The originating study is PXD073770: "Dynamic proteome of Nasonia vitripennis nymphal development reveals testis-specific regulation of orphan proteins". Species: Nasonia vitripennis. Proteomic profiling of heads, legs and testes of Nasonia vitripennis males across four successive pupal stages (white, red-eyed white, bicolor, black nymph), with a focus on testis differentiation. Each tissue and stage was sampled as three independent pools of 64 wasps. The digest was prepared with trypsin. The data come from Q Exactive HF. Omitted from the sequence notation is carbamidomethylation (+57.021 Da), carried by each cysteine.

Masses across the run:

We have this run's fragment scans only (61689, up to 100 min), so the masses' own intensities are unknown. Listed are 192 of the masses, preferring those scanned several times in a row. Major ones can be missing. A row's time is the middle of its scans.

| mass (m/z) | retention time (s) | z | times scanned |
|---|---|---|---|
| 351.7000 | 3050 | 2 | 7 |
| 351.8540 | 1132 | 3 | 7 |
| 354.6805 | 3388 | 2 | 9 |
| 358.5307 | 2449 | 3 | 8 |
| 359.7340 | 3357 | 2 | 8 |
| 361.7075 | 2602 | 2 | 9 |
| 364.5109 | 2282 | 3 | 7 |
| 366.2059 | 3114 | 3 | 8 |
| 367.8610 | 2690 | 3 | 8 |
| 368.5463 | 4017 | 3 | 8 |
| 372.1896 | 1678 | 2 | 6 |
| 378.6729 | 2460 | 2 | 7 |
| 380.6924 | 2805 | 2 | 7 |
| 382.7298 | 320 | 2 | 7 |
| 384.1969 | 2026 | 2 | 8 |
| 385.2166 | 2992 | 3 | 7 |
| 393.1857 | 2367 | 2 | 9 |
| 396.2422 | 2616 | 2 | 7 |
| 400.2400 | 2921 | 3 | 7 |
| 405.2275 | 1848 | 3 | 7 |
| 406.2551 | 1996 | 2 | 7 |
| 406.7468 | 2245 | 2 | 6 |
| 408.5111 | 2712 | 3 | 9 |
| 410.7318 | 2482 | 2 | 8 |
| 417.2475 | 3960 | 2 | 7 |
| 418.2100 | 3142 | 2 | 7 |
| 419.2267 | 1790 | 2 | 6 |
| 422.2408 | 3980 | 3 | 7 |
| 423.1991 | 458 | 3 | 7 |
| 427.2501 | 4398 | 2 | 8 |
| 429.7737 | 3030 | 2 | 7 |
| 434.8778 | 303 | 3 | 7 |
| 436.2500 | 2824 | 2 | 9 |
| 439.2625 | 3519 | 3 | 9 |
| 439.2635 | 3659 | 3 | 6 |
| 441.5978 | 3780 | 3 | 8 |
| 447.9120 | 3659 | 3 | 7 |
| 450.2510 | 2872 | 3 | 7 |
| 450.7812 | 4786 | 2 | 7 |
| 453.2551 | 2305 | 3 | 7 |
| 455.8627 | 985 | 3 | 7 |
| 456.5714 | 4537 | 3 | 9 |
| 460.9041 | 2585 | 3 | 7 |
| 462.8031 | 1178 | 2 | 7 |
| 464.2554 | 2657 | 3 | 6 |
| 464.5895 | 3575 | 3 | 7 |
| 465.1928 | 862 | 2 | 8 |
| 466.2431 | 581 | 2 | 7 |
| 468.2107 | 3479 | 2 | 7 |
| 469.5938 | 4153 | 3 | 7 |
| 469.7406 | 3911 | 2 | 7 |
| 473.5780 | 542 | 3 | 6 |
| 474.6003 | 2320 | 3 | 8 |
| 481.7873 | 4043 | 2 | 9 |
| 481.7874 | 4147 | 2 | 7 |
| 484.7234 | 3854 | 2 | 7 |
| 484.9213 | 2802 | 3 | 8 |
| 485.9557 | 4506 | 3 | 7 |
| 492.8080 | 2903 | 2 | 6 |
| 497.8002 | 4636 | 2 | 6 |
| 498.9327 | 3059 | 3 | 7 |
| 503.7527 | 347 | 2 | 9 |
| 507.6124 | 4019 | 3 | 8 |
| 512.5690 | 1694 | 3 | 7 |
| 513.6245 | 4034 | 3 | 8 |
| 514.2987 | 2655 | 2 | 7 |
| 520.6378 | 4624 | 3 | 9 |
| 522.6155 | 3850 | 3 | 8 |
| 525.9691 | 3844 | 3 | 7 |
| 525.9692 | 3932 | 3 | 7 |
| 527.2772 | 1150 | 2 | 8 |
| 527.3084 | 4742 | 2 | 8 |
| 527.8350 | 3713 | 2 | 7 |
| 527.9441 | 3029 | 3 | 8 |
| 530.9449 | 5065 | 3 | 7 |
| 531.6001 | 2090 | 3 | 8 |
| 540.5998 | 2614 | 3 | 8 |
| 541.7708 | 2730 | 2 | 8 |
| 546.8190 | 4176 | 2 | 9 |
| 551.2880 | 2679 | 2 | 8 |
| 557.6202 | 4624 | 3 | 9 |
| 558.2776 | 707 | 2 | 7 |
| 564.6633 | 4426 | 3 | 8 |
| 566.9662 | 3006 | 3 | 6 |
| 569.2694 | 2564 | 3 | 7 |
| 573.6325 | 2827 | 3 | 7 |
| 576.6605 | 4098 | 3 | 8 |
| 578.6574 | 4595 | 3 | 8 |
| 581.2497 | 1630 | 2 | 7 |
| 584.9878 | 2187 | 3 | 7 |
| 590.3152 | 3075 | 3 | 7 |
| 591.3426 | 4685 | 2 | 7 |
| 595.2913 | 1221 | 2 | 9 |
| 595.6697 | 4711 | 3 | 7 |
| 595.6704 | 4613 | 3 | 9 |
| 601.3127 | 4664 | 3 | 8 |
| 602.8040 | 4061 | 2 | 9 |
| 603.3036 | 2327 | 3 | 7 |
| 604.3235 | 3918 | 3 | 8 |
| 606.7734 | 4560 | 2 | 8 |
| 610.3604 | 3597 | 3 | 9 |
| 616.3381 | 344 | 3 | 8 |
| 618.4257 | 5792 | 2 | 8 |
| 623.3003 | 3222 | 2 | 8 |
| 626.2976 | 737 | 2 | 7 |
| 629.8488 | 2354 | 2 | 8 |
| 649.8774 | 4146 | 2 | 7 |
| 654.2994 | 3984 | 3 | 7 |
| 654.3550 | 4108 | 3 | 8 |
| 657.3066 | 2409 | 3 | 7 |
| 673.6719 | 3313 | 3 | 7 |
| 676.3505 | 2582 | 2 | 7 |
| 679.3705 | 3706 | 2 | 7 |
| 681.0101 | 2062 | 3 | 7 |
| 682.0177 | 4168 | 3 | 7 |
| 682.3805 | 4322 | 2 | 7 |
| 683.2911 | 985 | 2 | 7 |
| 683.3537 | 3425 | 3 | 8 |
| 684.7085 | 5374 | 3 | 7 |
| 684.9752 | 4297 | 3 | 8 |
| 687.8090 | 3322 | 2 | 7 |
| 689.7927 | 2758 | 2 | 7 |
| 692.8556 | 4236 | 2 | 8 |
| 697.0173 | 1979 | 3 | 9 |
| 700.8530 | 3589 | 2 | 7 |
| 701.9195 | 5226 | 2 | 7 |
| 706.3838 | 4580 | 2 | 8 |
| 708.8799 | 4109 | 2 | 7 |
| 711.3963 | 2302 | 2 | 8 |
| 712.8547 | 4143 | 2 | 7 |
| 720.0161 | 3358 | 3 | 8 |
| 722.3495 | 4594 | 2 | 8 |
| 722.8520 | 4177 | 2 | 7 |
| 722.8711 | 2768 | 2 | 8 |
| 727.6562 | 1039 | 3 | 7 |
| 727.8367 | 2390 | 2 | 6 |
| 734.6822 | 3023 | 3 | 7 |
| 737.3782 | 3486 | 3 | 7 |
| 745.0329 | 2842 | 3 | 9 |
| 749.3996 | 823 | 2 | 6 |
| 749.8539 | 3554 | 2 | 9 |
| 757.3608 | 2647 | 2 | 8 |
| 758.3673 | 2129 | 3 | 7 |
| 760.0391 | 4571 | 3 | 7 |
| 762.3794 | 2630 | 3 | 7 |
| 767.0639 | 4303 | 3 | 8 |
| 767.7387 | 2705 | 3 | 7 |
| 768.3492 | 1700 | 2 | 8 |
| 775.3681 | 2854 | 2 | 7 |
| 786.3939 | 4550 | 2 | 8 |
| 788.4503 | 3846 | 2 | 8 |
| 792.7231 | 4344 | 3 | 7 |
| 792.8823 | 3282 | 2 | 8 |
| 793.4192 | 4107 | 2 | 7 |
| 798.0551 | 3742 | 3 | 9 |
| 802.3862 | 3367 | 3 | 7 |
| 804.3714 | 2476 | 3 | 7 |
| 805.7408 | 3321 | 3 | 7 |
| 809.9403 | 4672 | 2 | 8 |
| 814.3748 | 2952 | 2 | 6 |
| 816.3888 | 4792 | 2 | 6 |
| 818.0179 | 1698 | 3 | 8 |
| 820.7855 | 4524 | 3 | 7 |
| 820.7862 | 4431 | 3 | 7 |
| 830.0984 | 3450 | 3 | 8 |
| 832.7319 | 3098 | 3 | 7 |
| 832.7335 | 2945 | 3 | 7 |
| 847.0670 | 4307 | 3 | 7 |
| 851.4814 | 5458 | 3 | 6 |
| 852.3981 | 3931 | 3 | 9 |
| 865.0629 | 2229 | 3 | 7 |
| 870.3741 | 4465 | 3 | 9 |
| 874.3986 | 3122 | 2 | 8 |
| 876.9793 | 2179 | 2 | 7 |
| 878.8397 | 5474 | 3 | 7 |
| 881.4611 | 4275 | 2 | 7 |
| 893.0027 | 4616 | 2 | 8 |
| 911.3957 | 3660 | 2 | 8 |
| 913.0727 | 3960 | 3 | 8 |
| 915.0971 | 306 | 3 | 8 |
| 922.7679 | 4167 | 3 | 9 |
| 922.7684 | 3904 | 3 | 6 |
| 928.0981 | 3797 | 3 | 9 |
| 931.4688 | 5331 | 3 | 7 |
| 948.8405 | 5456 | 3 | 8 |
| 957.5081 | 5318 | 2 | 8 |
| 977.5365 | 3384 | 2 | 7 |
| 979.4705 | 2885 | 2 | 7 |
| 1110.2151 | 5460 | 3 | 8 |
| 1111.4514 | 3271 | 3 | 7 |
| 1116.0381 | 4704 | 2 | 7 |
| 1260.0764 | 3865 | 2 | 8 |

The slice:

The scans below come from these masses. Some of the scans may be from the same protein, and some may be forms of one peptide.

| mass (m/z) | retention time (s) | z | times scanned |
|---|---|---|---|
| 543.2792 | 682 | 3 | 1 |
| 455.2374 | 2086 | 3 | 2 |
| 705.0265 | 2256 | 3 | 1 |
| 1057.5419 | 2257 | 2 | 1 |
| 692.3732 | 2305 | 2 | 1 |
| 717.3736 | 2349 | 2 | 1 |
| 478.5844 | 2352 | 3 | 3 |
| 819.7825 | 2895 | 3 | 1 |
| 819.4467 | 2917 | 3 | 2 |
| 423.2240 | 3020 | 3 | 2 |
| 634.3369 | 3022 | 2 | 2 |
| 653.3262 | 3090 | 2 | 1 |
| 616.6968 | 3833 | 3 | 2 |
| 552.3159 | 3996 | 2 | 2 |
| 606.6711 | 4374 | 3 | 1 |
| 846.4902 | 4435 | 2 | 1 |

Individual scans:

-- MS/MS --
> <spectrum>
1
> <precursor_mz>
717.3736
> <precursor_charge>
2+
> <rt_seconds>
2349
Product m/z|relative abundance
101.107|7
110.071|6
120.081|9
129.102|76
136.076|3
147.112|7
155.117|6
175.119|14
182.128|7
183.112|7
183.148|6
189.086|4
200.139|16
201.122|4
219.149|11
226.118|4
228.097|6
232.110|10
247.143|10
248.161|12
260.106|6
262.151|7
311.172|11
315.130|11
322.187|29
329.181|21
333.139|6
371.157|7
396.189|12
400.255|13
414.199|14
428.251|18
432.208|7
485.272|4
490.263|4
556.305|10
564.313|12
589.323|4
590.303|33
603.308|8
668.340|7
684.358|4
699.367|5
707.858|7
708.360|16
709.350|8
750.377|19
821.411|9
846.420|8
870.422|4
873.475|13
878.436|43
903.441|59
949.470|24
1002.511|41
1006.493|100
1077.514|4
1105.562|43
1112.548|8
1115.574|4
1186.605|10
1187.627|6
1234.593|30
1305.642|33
Peak annotations:
175.119 y1 +R
322.187 y2 +F
564.313 y4 +LE
750.377 y6 +GE
821.411 y7 +A
878.436 y8 +G
949.470 y9 +A
1006.493 y10 +G
1105.562 y11 +V
1234.593 y12 +E
1305.642 y13 +A
200.139 b2 +KA
329.181 b3 +E
428.251 b4 +V
485.272 b5 +G
556.305 b6 +A
870.422 b10
1112.548 b12 +LE
182.128 b2-H2O
183.112 b2-NH3
311.172 b3-H2O
101.107 a1
400.255 a4
708.360 precursor-H2O^2
315.130 internal-GAGE
120.081 immonium F
ID: KAEVGAGAGELEFR, 99%

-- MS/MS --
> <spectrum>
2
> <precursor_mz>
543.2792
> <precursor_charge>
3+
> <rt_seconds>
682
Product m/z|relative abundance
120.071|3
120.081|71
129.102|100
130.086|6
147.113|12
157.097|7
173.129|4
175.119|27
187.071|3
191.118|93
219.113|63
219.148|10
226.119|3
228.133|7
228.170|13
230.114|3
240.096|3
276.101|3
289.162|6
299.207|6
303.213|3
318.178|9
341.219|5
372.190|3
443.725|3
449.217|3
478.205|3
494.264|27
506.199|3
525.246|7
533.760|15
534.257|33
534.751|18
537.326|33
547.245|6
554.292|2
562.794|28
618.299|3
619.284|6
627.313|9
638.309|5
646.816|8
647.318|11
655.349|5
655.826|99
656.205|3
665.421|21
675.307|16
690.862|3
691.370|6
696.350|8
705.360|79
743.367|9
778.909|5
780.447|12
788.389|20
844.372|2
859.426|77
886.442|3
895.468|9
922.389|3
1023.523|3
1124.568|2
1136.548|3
Peak annotations:
175.119 y1 +R
303.213 y2 +K
537.326 y4 +PH
665.421 y5 +K
780.447 y6 +D
895.468 y7 +D
1023.523 y8 +Q
1124.568 y9 +T
562.794 y9^2
627.313 y10^2 +E
655.826 y11^2 +G
705.360 y12^2 +V
219.113 b2 +AF
318.178 b3 +V
646.816 y11-H2O^2
647.318 y11-NH3^2
696.350 y12-H2O^2
191.118 a2
129.102 internal-VG-CO
157.097 internal-VG
187.071 internal-GE
230.114 internal-TQ
120.081 immonium F
ID: AFVGETQDDKPHKR, 99%
Further peaks fit a co-eluting peptide: VKALQEENR [z=2] - b2 228.170, y2 289.162, b3 299.207, y4 547.245, y5 675.307, y6 788.389, y7 859.426

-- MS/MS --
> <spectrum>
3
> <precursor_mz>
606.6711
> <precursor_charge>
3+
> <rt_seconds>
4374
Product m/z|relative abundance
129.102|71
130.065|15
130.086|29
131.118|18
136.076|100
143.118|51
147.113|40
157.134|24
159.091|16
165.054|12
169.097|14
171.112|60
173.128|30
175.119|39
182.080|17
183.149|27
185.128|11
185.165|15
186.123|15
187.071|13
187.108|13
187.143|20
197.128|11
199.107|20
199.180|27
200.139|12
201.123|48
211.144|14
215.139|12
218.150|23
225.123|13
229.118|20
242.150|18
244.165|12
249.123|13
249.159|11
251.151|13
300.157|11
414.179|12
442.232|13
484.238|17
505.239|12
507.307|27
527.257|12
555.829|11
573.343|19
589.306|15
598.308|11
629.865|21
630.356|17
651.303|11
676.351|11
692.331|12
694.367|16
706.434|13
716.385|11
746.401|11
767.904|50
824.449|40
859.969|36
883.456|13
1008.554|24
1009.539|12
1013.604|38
Peak annotations:
147.113 y1 +K
218.150 y2 +A
1008.554 y9
694.367 y12^2 +EHL
767.904 y13^2 +F
824.449 y14^2 +I
859.969 y15^2 +A
171.112 b2 +VA
129.102 y1-H2O
130.086 y1-NH3
200.139 y2-H2O
201.123 y2-NH3
143.118 a2
414.179 internal-FEH
527.257 internal-IFEH
ID: VAIFEHLFKEGVMVAK, 99%

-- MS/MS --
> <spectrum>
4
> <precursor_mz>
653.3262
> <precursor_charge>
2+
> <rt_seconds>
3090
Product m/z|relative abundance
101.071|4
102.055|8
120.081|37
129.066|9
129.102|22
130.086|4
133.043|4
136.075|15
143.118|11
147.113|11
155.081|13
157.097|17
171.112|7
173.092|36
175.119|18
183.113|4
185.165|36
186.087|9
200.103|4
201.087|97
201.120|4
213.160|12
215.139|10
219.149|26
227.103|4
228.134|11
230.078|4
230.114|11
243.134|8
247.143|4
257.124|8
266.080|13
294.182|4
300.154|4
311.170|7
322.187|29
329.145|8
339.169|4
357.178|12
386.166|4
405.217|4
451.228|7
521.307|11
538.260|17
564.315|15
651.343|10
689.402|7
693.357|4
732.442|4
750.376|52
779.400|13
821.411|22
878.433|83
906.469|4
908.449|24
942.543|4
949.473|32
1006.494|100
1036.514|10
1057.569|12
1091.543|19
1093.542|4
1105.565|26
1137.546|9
Relative to scan 1, this peptide measures about 128.09 Da lighter. Shared peaks include scan 1's y2, y4, y6, y7, y8, y9, y10 and y11. Shifted by that mass: scan 1's b3 to 201.087 (b2 here), b4 to 300.154 (b3 here), b5 to 357.178 (b4 here).
Peak annotations:
175.119 y1 +R
322.187 y2 +F
451.228 y3 +E
564.315 y4 +L
693.357 y5 +E
750.376 y6 +G
821.411 y7 +A
878.433 y8 +G
949.473 y9 +A
1006.494 y10 +G
1105.565 y11 +V
201.087 b2 +AE
300.154 b3 +V
357.178 b4 +G
339.169 b4-H2O
538.260 b7-H2O
173.092 a2
101.071 internal-GA-CO
129.066 internal-GA
129.102 internal-VG-CO
157.097 internal-VG
186.087 internal-GAG
200.103 internal-AGA
215.139 internal-EL-CO
228.134 internal-VGA
243.134 internal-EL
257.124 internal-GAGA
102.055 immonium E
120.081 immonium F
ID: AEVGAGAGELEFR, 99%

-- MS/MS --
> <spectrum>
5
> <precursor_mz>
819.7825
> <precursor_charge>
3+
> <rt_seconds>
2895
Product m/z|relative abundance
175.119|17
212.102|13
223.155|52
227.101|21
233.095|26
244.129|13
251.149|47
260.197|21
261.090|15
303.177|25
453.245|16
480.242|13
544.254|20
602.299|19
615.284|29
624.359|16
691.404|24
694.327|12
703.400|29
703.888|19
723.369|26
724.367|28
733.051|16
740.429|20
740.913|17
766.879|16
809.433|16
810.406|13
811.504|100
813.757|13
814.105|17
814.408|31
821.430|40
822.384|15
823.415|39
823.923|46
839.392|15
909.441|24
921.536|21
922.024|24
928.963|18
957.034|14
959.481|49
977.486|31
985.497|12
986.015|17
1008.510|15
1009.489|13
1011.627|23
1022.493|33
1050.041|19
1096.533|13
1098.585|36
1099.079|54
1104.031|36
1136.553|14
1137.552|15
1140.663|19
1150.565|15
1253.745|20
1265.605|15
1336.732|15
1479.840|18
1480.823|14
Peak annotations:
260.197 y2 +IK
811.504 y7
1011.627 y9 +SI
1140.663 y10 +E
1253.745 y11 +L
1479.840 y13 +PE
740.429 y13^2
921.536 y16^2 +PKH
957.034 y17^2 +A
244.129 b2 +KD
544.254 b4 +YH
615.284 b5 +A
977.486 b8 +PKH
602.299 b10^2 +PE
723.369 b12^2 +LE
766.879 b13^2 +S
823.415 b14^2 +I
928.963 b16^2 +PN
985.497 b17^2 +L
1099.079 b19^2 +QV
1098.585 y19-NH3^2
227.101 b2-NH3
694.327 b6-H2O
959.481 b8-H2O
480.242 b8-H2O^2
814.408 b14-H2O^2
813.757 precursor-NH3^3
212.102 internal-PN
453.245 internal-PNLQ
823.923 b14^2+i
ID: KDYHAPKHPELESIPNLQVIK with an M+1 precursor, 99%

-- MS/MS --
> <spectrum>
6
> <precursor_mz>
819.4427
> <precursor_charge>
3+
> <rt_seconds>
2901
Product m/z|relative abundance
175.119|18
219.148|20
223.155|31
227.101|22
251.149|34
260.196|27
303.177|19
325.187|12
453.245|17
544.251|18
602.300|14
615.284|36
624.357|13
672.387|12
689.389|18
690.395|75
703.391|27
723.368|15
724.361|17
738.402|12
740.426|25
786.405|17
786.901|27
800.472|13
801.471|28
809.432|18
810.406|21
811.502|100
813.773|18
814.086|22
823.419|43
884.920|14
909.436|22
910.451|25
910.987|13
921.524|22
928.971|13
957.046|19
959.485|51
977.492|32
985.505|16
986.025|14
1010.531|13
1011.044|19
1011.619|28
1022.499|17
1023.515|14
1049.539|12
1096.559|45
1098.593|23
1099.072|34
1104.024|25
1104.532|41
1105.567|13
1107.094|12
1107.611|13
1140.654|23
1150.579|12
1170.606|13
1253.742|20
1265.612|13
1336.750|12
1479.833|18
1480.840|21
Peak annotations:
260.196 y2 +IK
811.502 y7
1011.619 y9 +SI
1140.654 y10 +E
1253.742 y11 +L
1479.833 y13 +PE
740.426 y13^2
921.524 y16^2 +PKH
957.046 y17^2 +A
1107.094 y19^2 +YH
738.402 y19^3
544.251 b4
615.284 b5 +A
977.492 b8 +PKH
602.300 b10^2 +PE
723.368 b12^2 +LE
823.419 b14^2 +SI
928.971 b16^2 +PN
985.505 b17^2 +L
1049.539 b18^2 +Q
1099.072 b19^2 +V
1098.593 y19-NH3^2
227.101 b2-NH3
959.485 b8-H2O
813.773 precursor-NH3^3
325.187 internal-IPN
453.245 internal-PNLQ
1480.840 y13+i
ID: KDYHAPKHPELESIPNLQVIK, 90%

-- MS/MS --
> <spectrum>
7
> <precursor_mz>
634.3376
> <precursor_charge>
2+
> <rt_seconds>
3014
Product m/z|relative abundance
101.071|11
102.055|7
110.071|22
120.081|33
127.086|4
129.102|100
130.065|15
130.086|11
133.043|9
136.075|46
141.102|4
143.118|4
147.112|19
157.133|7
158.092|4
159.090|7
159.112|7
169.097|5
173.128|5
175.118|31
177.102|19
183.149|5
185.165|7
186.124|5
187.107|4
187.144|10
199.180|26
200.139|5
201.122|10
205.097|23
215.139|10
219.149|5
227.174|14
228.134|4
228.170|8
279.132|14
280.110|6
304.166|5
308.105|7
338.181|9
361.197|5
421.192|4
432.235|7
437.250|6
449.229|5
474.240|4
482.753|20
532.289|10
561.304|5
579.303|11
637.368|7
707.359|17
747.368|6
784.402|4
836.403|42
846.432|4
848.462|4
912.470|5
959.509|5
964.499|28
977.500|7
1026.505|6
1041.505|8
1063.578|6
Peak annotations:
175.118 y1 +R
361.197 y2 +W
432.235 y3 +A
579.303 y4 +F
707.359 y5 +Q
836.403 y6 +E
964.499 y7 +K
482.753 y7^2
1063.578 y8 +V
532.289 y8^2
205.097 b2 +GF
304.166 b3 +V
561.304 b5 +KE
158.092 y1-NH3
474.240 y7-NH3^2
177.102 a2
101.071 immonium Q
102.055 immonium E
120.081 immonium F
159.090 immonium W
ID: GFVKEQFAWR, 90%

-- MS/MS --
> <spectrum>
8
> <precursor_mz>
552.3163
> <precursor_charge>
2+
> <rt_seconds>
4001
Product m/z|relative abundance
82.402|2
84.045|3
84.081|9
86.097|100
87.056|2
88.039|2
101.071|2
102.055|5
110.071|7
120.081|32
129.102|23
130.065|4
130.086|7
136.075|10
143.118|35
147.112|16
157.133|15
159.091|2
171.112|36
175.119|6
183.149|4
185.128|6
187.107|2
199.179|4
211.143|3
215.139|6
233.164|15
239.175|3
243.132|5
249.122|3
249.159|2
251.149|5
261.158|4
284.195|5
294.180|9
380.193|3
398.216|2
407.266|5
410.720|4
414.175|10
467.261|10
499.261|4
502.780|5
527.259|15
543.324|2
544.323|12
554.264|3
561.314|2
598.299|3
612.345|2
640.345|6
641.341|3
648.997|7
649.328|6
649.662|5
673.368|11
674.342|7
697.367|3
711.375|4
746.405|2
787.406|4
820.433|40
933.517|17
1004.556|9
Against scan 3, the neutral mass is about 714.37 Da lighter. Shared peaks include scan 3's b2 and y1. Moved by the same mass, divided by the ion's charge: scan 3's y9 to 294.180 (y2 here), y13^2 to 410.720 (y6^2 here), y14^2 to 467.261 (y7^2 here), y15^2 to 502.780 (y8^2 here).
Peak annotations:
147.112 y1 +K
294.180 y2 +F
407.266 y3 +L
544.323 y4 +H
673.368 y5 +E
820.433 y6 +F
410.720 y6^2
933.517 y7 +I
467.261 y7^2
1004.556 y8 +A
502.780 y8^2
171.112 b2 +VA
284.195 b3 +I
697.367 b6 +FEH
129.102 y1-H2O
130.086 y1-NH3
143.118 a2
157.133 internal-AI-CO
185.128 internal-AI
233.164 internal-IF-CO
251.149 internal-HL
261.158 internal-IF
380.193 internal-EHL
398.216 internal-HLF
414.175 internal-FEH
527.259 internal-IFEH
84.045 immonium E-H2O
84.081 immonium K-NH3
86.097 immonium L/I
102.055 immonium E
110.071 immonium H
120.081 immonium F
ID: VAIFEHLFK, 99%

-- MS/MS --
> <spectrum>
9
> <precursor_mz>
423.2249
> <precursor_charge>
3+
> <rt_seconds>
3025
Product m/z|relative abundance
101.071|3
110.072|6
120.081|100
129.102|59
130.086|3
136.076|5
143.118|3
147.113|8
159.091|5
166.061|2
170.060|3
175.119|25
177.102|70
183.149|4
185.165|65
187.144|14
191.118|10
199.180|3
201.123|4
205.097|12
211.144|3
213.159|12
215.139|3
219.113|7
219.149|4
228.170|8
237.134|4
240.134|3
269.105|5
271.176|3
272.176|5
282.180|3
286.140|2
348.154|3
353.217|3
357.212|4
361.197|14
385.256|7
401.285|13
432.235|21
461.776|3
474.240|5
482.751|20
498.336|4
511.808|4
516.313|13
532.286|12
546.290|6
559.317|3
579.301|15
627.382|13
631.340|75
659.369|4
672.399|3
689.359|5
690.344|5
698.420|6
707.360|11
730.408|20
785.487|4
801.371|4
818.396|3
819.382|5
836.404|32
The same neutral mass as scan 7, in a different charge state and at about the same time. The peaks in common include scan 7's y1, y2, y3, y4, y5, y6, y7^2 and y8^2.
Peak annotations:
175.119 y1 +R
361.197 y2 +W
432.235 y3 +A
579.301 y4 +F
707.360 y5 +Q
836.404 y6 +E
482.751 y7^2 +K
532.286 y8^2 +V
205.097 b2 +GF
689.359 b6
818.396 y6-H2O
819.382 y6-NH3
474.240 y7-NH3^2
177.102 a2
191.118 internal-FA-CO
219.113 internal-FA
228.170 internal-VK
357.212 internal-VKE
101.071 immonium Q
120.081 immonium F
159.091 immonium W
ID: GFVKEQFAWR, 99%
Further peaks fit a co-eluting peptide: LVDDLIR [z=2] - b2 213.159, y3 401.285, y4 516.313, y5 631.340, y6 730.408

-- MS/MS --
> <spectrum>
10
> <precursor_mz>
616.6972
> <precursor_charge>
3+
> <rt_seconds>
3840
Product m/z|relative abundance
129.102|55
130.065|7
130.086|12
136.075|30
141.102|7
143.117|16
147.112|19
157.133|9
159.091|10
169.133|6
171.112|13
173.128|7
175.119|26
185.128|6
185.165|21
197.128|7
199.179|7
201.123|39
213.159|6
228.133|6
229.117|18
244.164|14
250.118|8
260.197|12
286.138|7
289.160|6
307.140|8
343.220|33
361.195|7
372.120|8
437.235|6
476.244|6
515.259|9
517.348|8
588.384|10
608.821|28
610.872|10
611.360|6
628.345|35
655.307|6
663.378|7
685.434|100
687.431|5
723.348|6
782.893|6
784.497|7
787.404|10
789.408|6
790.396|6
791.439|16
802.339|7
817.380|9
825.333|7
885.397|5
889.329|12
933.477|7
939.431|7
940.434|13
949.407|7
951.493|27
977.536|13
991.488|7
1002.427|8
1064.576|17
Peak annotations:
175.119 y1 +R
517.348 y4 +TLK
588.384 y5 +A
685.434 y6 +P
343.220 y6^2
784.497 y7 +V
610.872 y11^2
515.259 b4
628.345 b5 +L
951.493 b8 +PPE
476.244 b8^2
1064.576 b9 +I
933.477 b8-H2O
136.075 immonium Y
ID: TYLHLPPEIVPATLKR, 99%

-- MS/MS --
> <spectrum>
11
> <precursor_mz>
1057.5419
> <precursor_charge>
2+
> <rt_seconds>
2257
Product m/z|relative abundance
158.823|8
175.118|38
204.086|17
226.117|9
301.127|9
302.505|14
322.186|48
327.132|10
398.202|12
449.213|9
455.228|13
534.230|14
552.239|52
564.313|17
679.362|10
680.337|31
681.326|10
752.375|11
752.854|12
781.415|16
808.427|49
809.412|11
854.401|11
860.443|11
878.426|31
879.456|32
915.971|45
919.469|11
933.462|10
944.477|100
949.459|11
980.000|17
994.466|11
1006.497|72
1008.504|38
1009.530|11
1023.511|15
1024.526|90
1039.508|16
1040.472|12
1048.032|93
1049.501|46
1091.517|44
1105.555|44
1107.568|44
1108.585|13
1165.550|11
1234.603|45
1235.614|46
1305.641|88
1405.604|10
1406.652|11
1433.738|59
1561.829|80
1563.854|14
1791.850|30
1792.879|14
Peak annotations:
175.118 y1 +R
322.186 y2 +F
564.313 y4 +LE
878.426 y8
949.459 y9 +A
1006.497 y10 +G
1105.555 y11 +V
1234.603 y12 +E
1305.641 y13 +A
1433.738 y14 +K
1561.829 y15 +K
781.415 y15^2
915.971 y18^2 +PGD
944.477 y19^2 +G
980.000 y20^2 +A
226.117 b3 +GPA
552.239 b7
680.337 b8 +K
808.427 b9 +K
879.456 b10 +A
1008.504 b11 +E
1107.568 b12 +V
1235.614 b14 +GA
534.230 b7-H2O
1048.032 precursor-H2O^2
398.202 internal-PGDK
ID: GPAGPGDKKAEVGAGAGELEFR with an M+1 precursor, 99%

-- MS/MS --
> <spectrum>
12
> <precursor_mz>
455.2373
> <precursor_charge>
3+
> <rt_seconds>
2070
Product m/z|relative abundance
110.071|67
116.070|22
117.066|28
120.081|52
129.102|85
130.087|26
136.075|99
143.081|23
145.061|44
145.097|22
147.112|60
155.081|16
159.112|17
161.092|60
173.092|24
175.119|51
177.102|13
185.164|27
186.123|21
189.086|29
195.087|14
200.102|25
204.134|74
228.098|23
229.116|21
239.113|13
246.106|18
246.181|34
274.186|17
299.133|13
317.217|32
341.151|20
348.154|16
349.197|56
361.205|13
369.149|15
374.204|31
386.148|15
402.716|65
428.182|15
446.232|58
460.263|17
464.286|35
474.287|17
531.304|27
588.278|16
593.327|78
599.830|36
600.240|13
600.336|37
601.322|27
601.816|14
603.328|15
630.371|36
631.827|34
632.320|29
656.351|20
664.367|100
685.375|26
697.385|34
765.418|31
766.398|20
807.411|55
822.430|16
Peak annotations:
147.112 y1 +K
204.134 y2 +G
446.232 y7^2
631.827 y11^2
129.102 y1-H2O
130.087 y1-NH3
186.123 y2-H2O
200.102 b4-NH3^2
110.071 immonium H
ID: TGRTGHWLNHGK, 80%; alternatively AQTATPGGDTIFGK, 5%
Further peaks fit a co-eluting peptide: SGTAEFLGK [z=2] - b2 145.061, b3 246.106, y3 317.217, y4 464.286, y5 593.327, y6 664.367, y7 765.418, y8 822.430

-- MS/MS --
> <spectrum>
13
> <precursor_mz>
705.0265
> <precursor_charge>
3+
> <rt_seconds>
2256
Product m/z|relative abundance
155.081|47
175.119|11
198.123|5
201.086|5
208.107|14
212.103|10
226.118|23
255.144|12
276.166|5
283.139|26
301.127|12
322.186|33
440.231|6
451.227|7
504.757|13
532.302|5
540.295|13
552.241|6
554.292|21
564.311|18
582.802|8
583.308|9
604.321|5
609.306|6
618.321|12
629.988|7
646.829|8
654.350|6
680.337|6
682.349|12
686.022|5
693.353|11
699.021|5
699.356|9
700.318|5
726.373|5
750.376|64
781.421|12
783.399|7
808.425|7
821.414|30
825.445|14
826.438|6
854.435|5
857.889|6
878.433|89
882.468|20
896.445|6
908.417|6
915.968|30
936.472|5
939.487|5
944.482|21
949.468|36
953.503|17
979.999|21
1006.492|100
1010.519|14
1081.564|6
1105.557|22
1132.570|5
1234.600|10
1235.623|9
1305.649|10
Relative to scan 1, this peptide measures about 679.33 Da heavier. The peaks in common include scan 1's y6, y7, y8, y9, y10, y11, y12 and y13. Moved by the same mass: scan 1's b6 to 1235.623 (b14 here).
Peak annotations:
175.119 y1 +R
322.186 y2 +F
451.227 y3 +E
564.311 y4 +L
693.353 y5 +E
750.376 y6 +G
821.414 y7 +A
878.433 y8 +G
949.468 y9 +A
1006.492 y10 +G
1105.557 y11 +V
1234.600 y12 +E
1305.649 y13 +A
781.421 y15^2 +KK
915.968 y18^2 +PGD
944.482 y19^2 +G
629.988 y19^3
979.999 y20^2 +A
686.022 y21^3 +P
155.081 b2 +GP
226.118 b3 +A
283.139 b4 +G
552.241 b7 +PGD
680.337 b8 +K
808.425 b9 +K
440.231 b10^2 +A
504.757 b11^2 +E
554.292 b12^2 +V
582.802 b13^2 +G
1235.623 b14 +A
618.321 b14^2
646.829 b15^2 +G
682.349 b16^2 +A
896.445 b20^2
208.107 b3-H2O
198.123 a3
255.144 a4
699.021 precursor-H2O^3
699.356 precursor-NH3^3
201.086 internal-AE
212.103 internal-GPG
583.308 b13^2+i
ID: GPAGPGDKKAEVGAGAGELEFR, 99%

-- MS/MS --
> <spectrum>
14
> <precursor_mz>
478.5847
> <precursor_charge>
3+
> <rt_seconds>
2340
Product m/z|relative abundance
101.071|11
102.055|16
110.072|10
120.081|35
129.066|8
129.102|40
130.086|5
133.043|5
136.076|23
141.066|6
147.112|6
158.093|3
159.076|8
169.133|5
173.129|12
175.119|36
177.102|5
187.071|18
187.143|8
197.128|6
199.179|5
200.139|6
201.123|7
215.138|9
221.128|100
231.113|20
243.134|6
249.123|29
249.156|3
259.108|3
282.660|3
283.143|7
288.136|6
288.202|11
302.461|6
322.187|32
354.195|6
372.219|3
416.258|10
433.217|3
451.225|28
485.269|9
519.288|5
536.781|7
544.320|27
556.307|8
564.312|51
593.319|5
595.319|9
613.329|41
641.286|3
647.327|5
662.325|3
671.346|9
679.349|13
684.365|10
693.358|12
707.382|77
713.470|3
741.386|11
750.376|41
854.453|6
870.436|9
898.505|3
The same neutral mass as scan 1, at another charge and at about the same time. The peaks in common include scan 1's b2, b5, b6, b10, y1, y2, y4 and y6.
Peak annotations:
175.119 y1 +R
322.187 y2 +F
451.225 y3 +E
564.312 y4 +L
282.660 y4^2
693.358 y5 +E
750.376 y6 +G
200.139 b2 +KA
485.269 b5 +EVG
556.307 b6 +A
613.329 b7 +G
684.365 b8 +A
741.386 b9 +G
870.436 b10 +E
158.093 y1-NH3
433.217 y3-H2O
595.319 b7-H2O
102.055 immonium E
120.081 immonium F
ID: KAEVGAGAGELEFR, 99%

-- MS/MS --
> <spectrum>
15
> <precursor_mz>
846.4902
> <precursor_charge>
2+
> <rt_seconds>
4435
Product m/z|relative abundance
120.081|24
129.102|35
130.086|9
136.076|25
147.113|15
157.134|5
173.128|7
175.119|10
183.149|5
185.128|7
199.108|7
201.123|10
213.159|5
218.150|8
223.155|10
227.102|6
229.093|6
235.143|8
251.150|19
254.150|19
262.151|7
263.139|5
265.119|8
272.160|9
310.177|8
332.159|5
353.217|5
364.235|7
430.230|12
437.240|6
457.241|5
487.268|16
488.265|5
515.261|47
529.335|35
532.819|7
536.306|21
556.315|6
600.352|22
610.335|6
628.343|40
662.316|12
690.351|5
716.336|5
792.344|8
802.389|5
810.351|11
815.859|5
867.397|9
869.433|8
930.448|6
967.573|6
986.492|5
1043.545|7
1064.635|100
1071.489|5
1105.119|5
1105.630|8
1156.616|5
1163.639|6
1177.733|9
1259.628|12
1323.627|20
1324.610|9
Relative to scan 10, the neutral mass is about 156.10 Da lighter. The peaks in common include that scan's b4 and b5. Shifted by that mass, divided by the ion's charge: scan 10's y6 to 529.335 (y5 here), y11^2 to 532.819 (y10^2 here).
Peak annotations:
147.113 y1 +K
529.335 y5
967.573 y9
1064.635 y10 +P
532.819 y10^2
1177.733 y11 +L
265.119 b2 +TY
515.261 b4 +LH
628.343 b5 +L
1163.639 b10
129.102 y1-H2O
130.086 y1-NH3
610.335 b5-H2O
487.268 a4
600.352 a5
364.235 internal-LHL
437.240 internal-LPPE
536.306 internal-PPEIV
136.076 immonium Y
ID: TYLHLPPEIVPATLK, 90%

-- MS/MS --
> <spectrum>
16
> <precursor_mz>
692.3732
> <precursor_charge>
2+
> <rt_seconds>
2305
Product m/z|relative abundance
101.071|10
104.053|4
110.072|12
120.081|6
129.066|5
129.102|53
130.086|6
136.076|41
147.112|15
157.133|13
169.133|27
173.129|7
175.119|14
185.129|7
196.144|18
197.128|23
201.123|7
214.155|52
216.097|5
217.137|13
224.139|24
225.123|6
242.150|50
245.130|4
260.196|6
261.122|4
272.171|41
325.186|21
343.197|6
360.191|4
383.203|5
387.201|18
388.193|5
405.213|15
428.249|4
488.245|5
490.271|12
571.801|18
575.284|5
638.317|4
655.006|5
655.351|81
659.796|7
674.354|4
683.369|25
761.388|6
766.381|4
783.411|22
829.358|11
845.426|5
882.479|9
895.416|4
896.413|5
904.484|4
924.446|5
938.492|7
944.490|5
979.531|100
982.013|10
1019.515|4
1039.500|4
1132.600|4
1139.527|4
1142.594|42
Peak annotations:
175.119 y1 +R
272.171 y2 +P
655.351 y6
783.411 y7 +Q
882.479 y8 +V
979.531 y9 +P
490.271 y9^2
1142.594 y10 +Y
571.801 y10^2
242.150 b2 +QI
405.213 b3 +Y
383.203 y3-NH3
766.381 y7-NH3
224.139 b2-H2O
225.123 b2-NH3
387.201 b3-H2O
101.071 a1
214.155 a2
683.369 precursor-H2O^2
169.133 internal-PV-CO
197.128 internal-PV
261.122 internal-YP
325.186 internal-PVQ
360.191 internal-YPV
136.076 immonium Y
ID: QIYPVQPGTQPR, 99%

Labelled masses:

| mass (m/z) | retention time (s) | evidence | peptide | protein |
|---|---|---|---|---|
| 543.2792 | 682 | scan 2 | AFVGETQDDKPHKR | Arrestin C-terminal-like domain-containing protein (A0A7M7QLD5) |
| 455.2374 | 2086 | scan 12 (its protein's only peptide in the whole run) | TGRTGHWLNHGK (uncertain) | mRNA m(6)A methyltransferase (A0A7M7G7B1), if the peptide is right (rests on one peptide) |
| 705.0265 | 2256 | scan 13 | GPAGPGDKKAEVGAGAGELEFR | Plectin/eS10 N-terminal domain-containing protein (A0A7M7LIT0) |
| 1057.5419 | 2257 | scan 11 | GPAGPGDKKAEVGAGAGELEFR with an M+1 precursor | Plectin/eS10 N-terminal domain-containing protein (A0A7M7LIT0) |
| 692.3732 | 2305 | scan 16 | QIYPVQPGTQPR | Arrestin C-terminal-like domain-containing protein (A0A7M7QLD5) |
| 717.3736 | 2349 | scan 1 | KAEVGAGAGELEFR | Plectin/eS10 N-terminal domain-containing protein (A0A7M7LIT0) |
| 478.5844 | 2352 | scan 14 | KAEVGAGAGELEFR | Plectin/eS10 N-terminal domain-containing protein (A0A7M7LIT0) |
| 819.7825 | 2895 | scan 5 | KDYHAPKHPELESIPNLQVIK with an M+1 precursor | Plectin/eS10 N-terminal domain-containing protein (A0A7M7LIT0) |
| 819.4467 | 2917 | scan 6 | KDYHAPKHPELESIPNLQVIK | Plectin/eS10 N-terminal domain-containing protein (A0A7M7LIT0) |
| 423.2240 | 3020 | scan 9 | GFVKEQFAWR | Plectin/eS10 N-terminal domain-containing protein (A0A7M7LIT0) |
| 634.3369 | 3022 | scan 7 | GFVKEQFAWR | Plectin/eS10 N-terminal domain-containing protein (A0A7M7LIT0) |
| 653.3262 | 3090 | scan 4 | AEVGAGAGELEFR | Plectin/eS10 N-terminal domain-containing protein (A0A7M7LIT0) |
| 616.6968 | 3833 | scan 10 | TYLHLPPEIVPATLKR | Plectin/eS10 N-terminal domain-containing protein (A0A7M7LIT0) |
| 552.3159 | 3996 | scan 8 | VAIFEHLFK | Plectin/eS10 N-terminal domain-containing protein (A0A7M7LIT0) |
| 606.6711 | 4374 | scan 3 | VAIFEHLFKEGVMVAK | Plectin/eS10 N-terminal domain-containing protein (A0A7M7LIT0) |
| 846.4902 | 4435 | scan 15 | TYLHLPPEIVPATLK | Plectin/eS10 N-terminal domain-containing protein (A0A7M7LIT0) |

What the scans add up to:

- Scans 1, 3, 4, 5, 6, 7, 8, 9, 10, 11, 13, 14 and 15: 9 peptides of Plectin/eS10 N-terminal domain-containing protein (100117021, A0A7M7LIT0). These scans cover residues 9-45, 54-63, 79-94 and 126-147 of its 157 residues.
- Scans 2 and 16: 2 peptides of Arrestin C-terminal-like domain-containing protein (A0A7M7QLD5). These scans cover residues 139-150 and 203-216 of its 507 residues.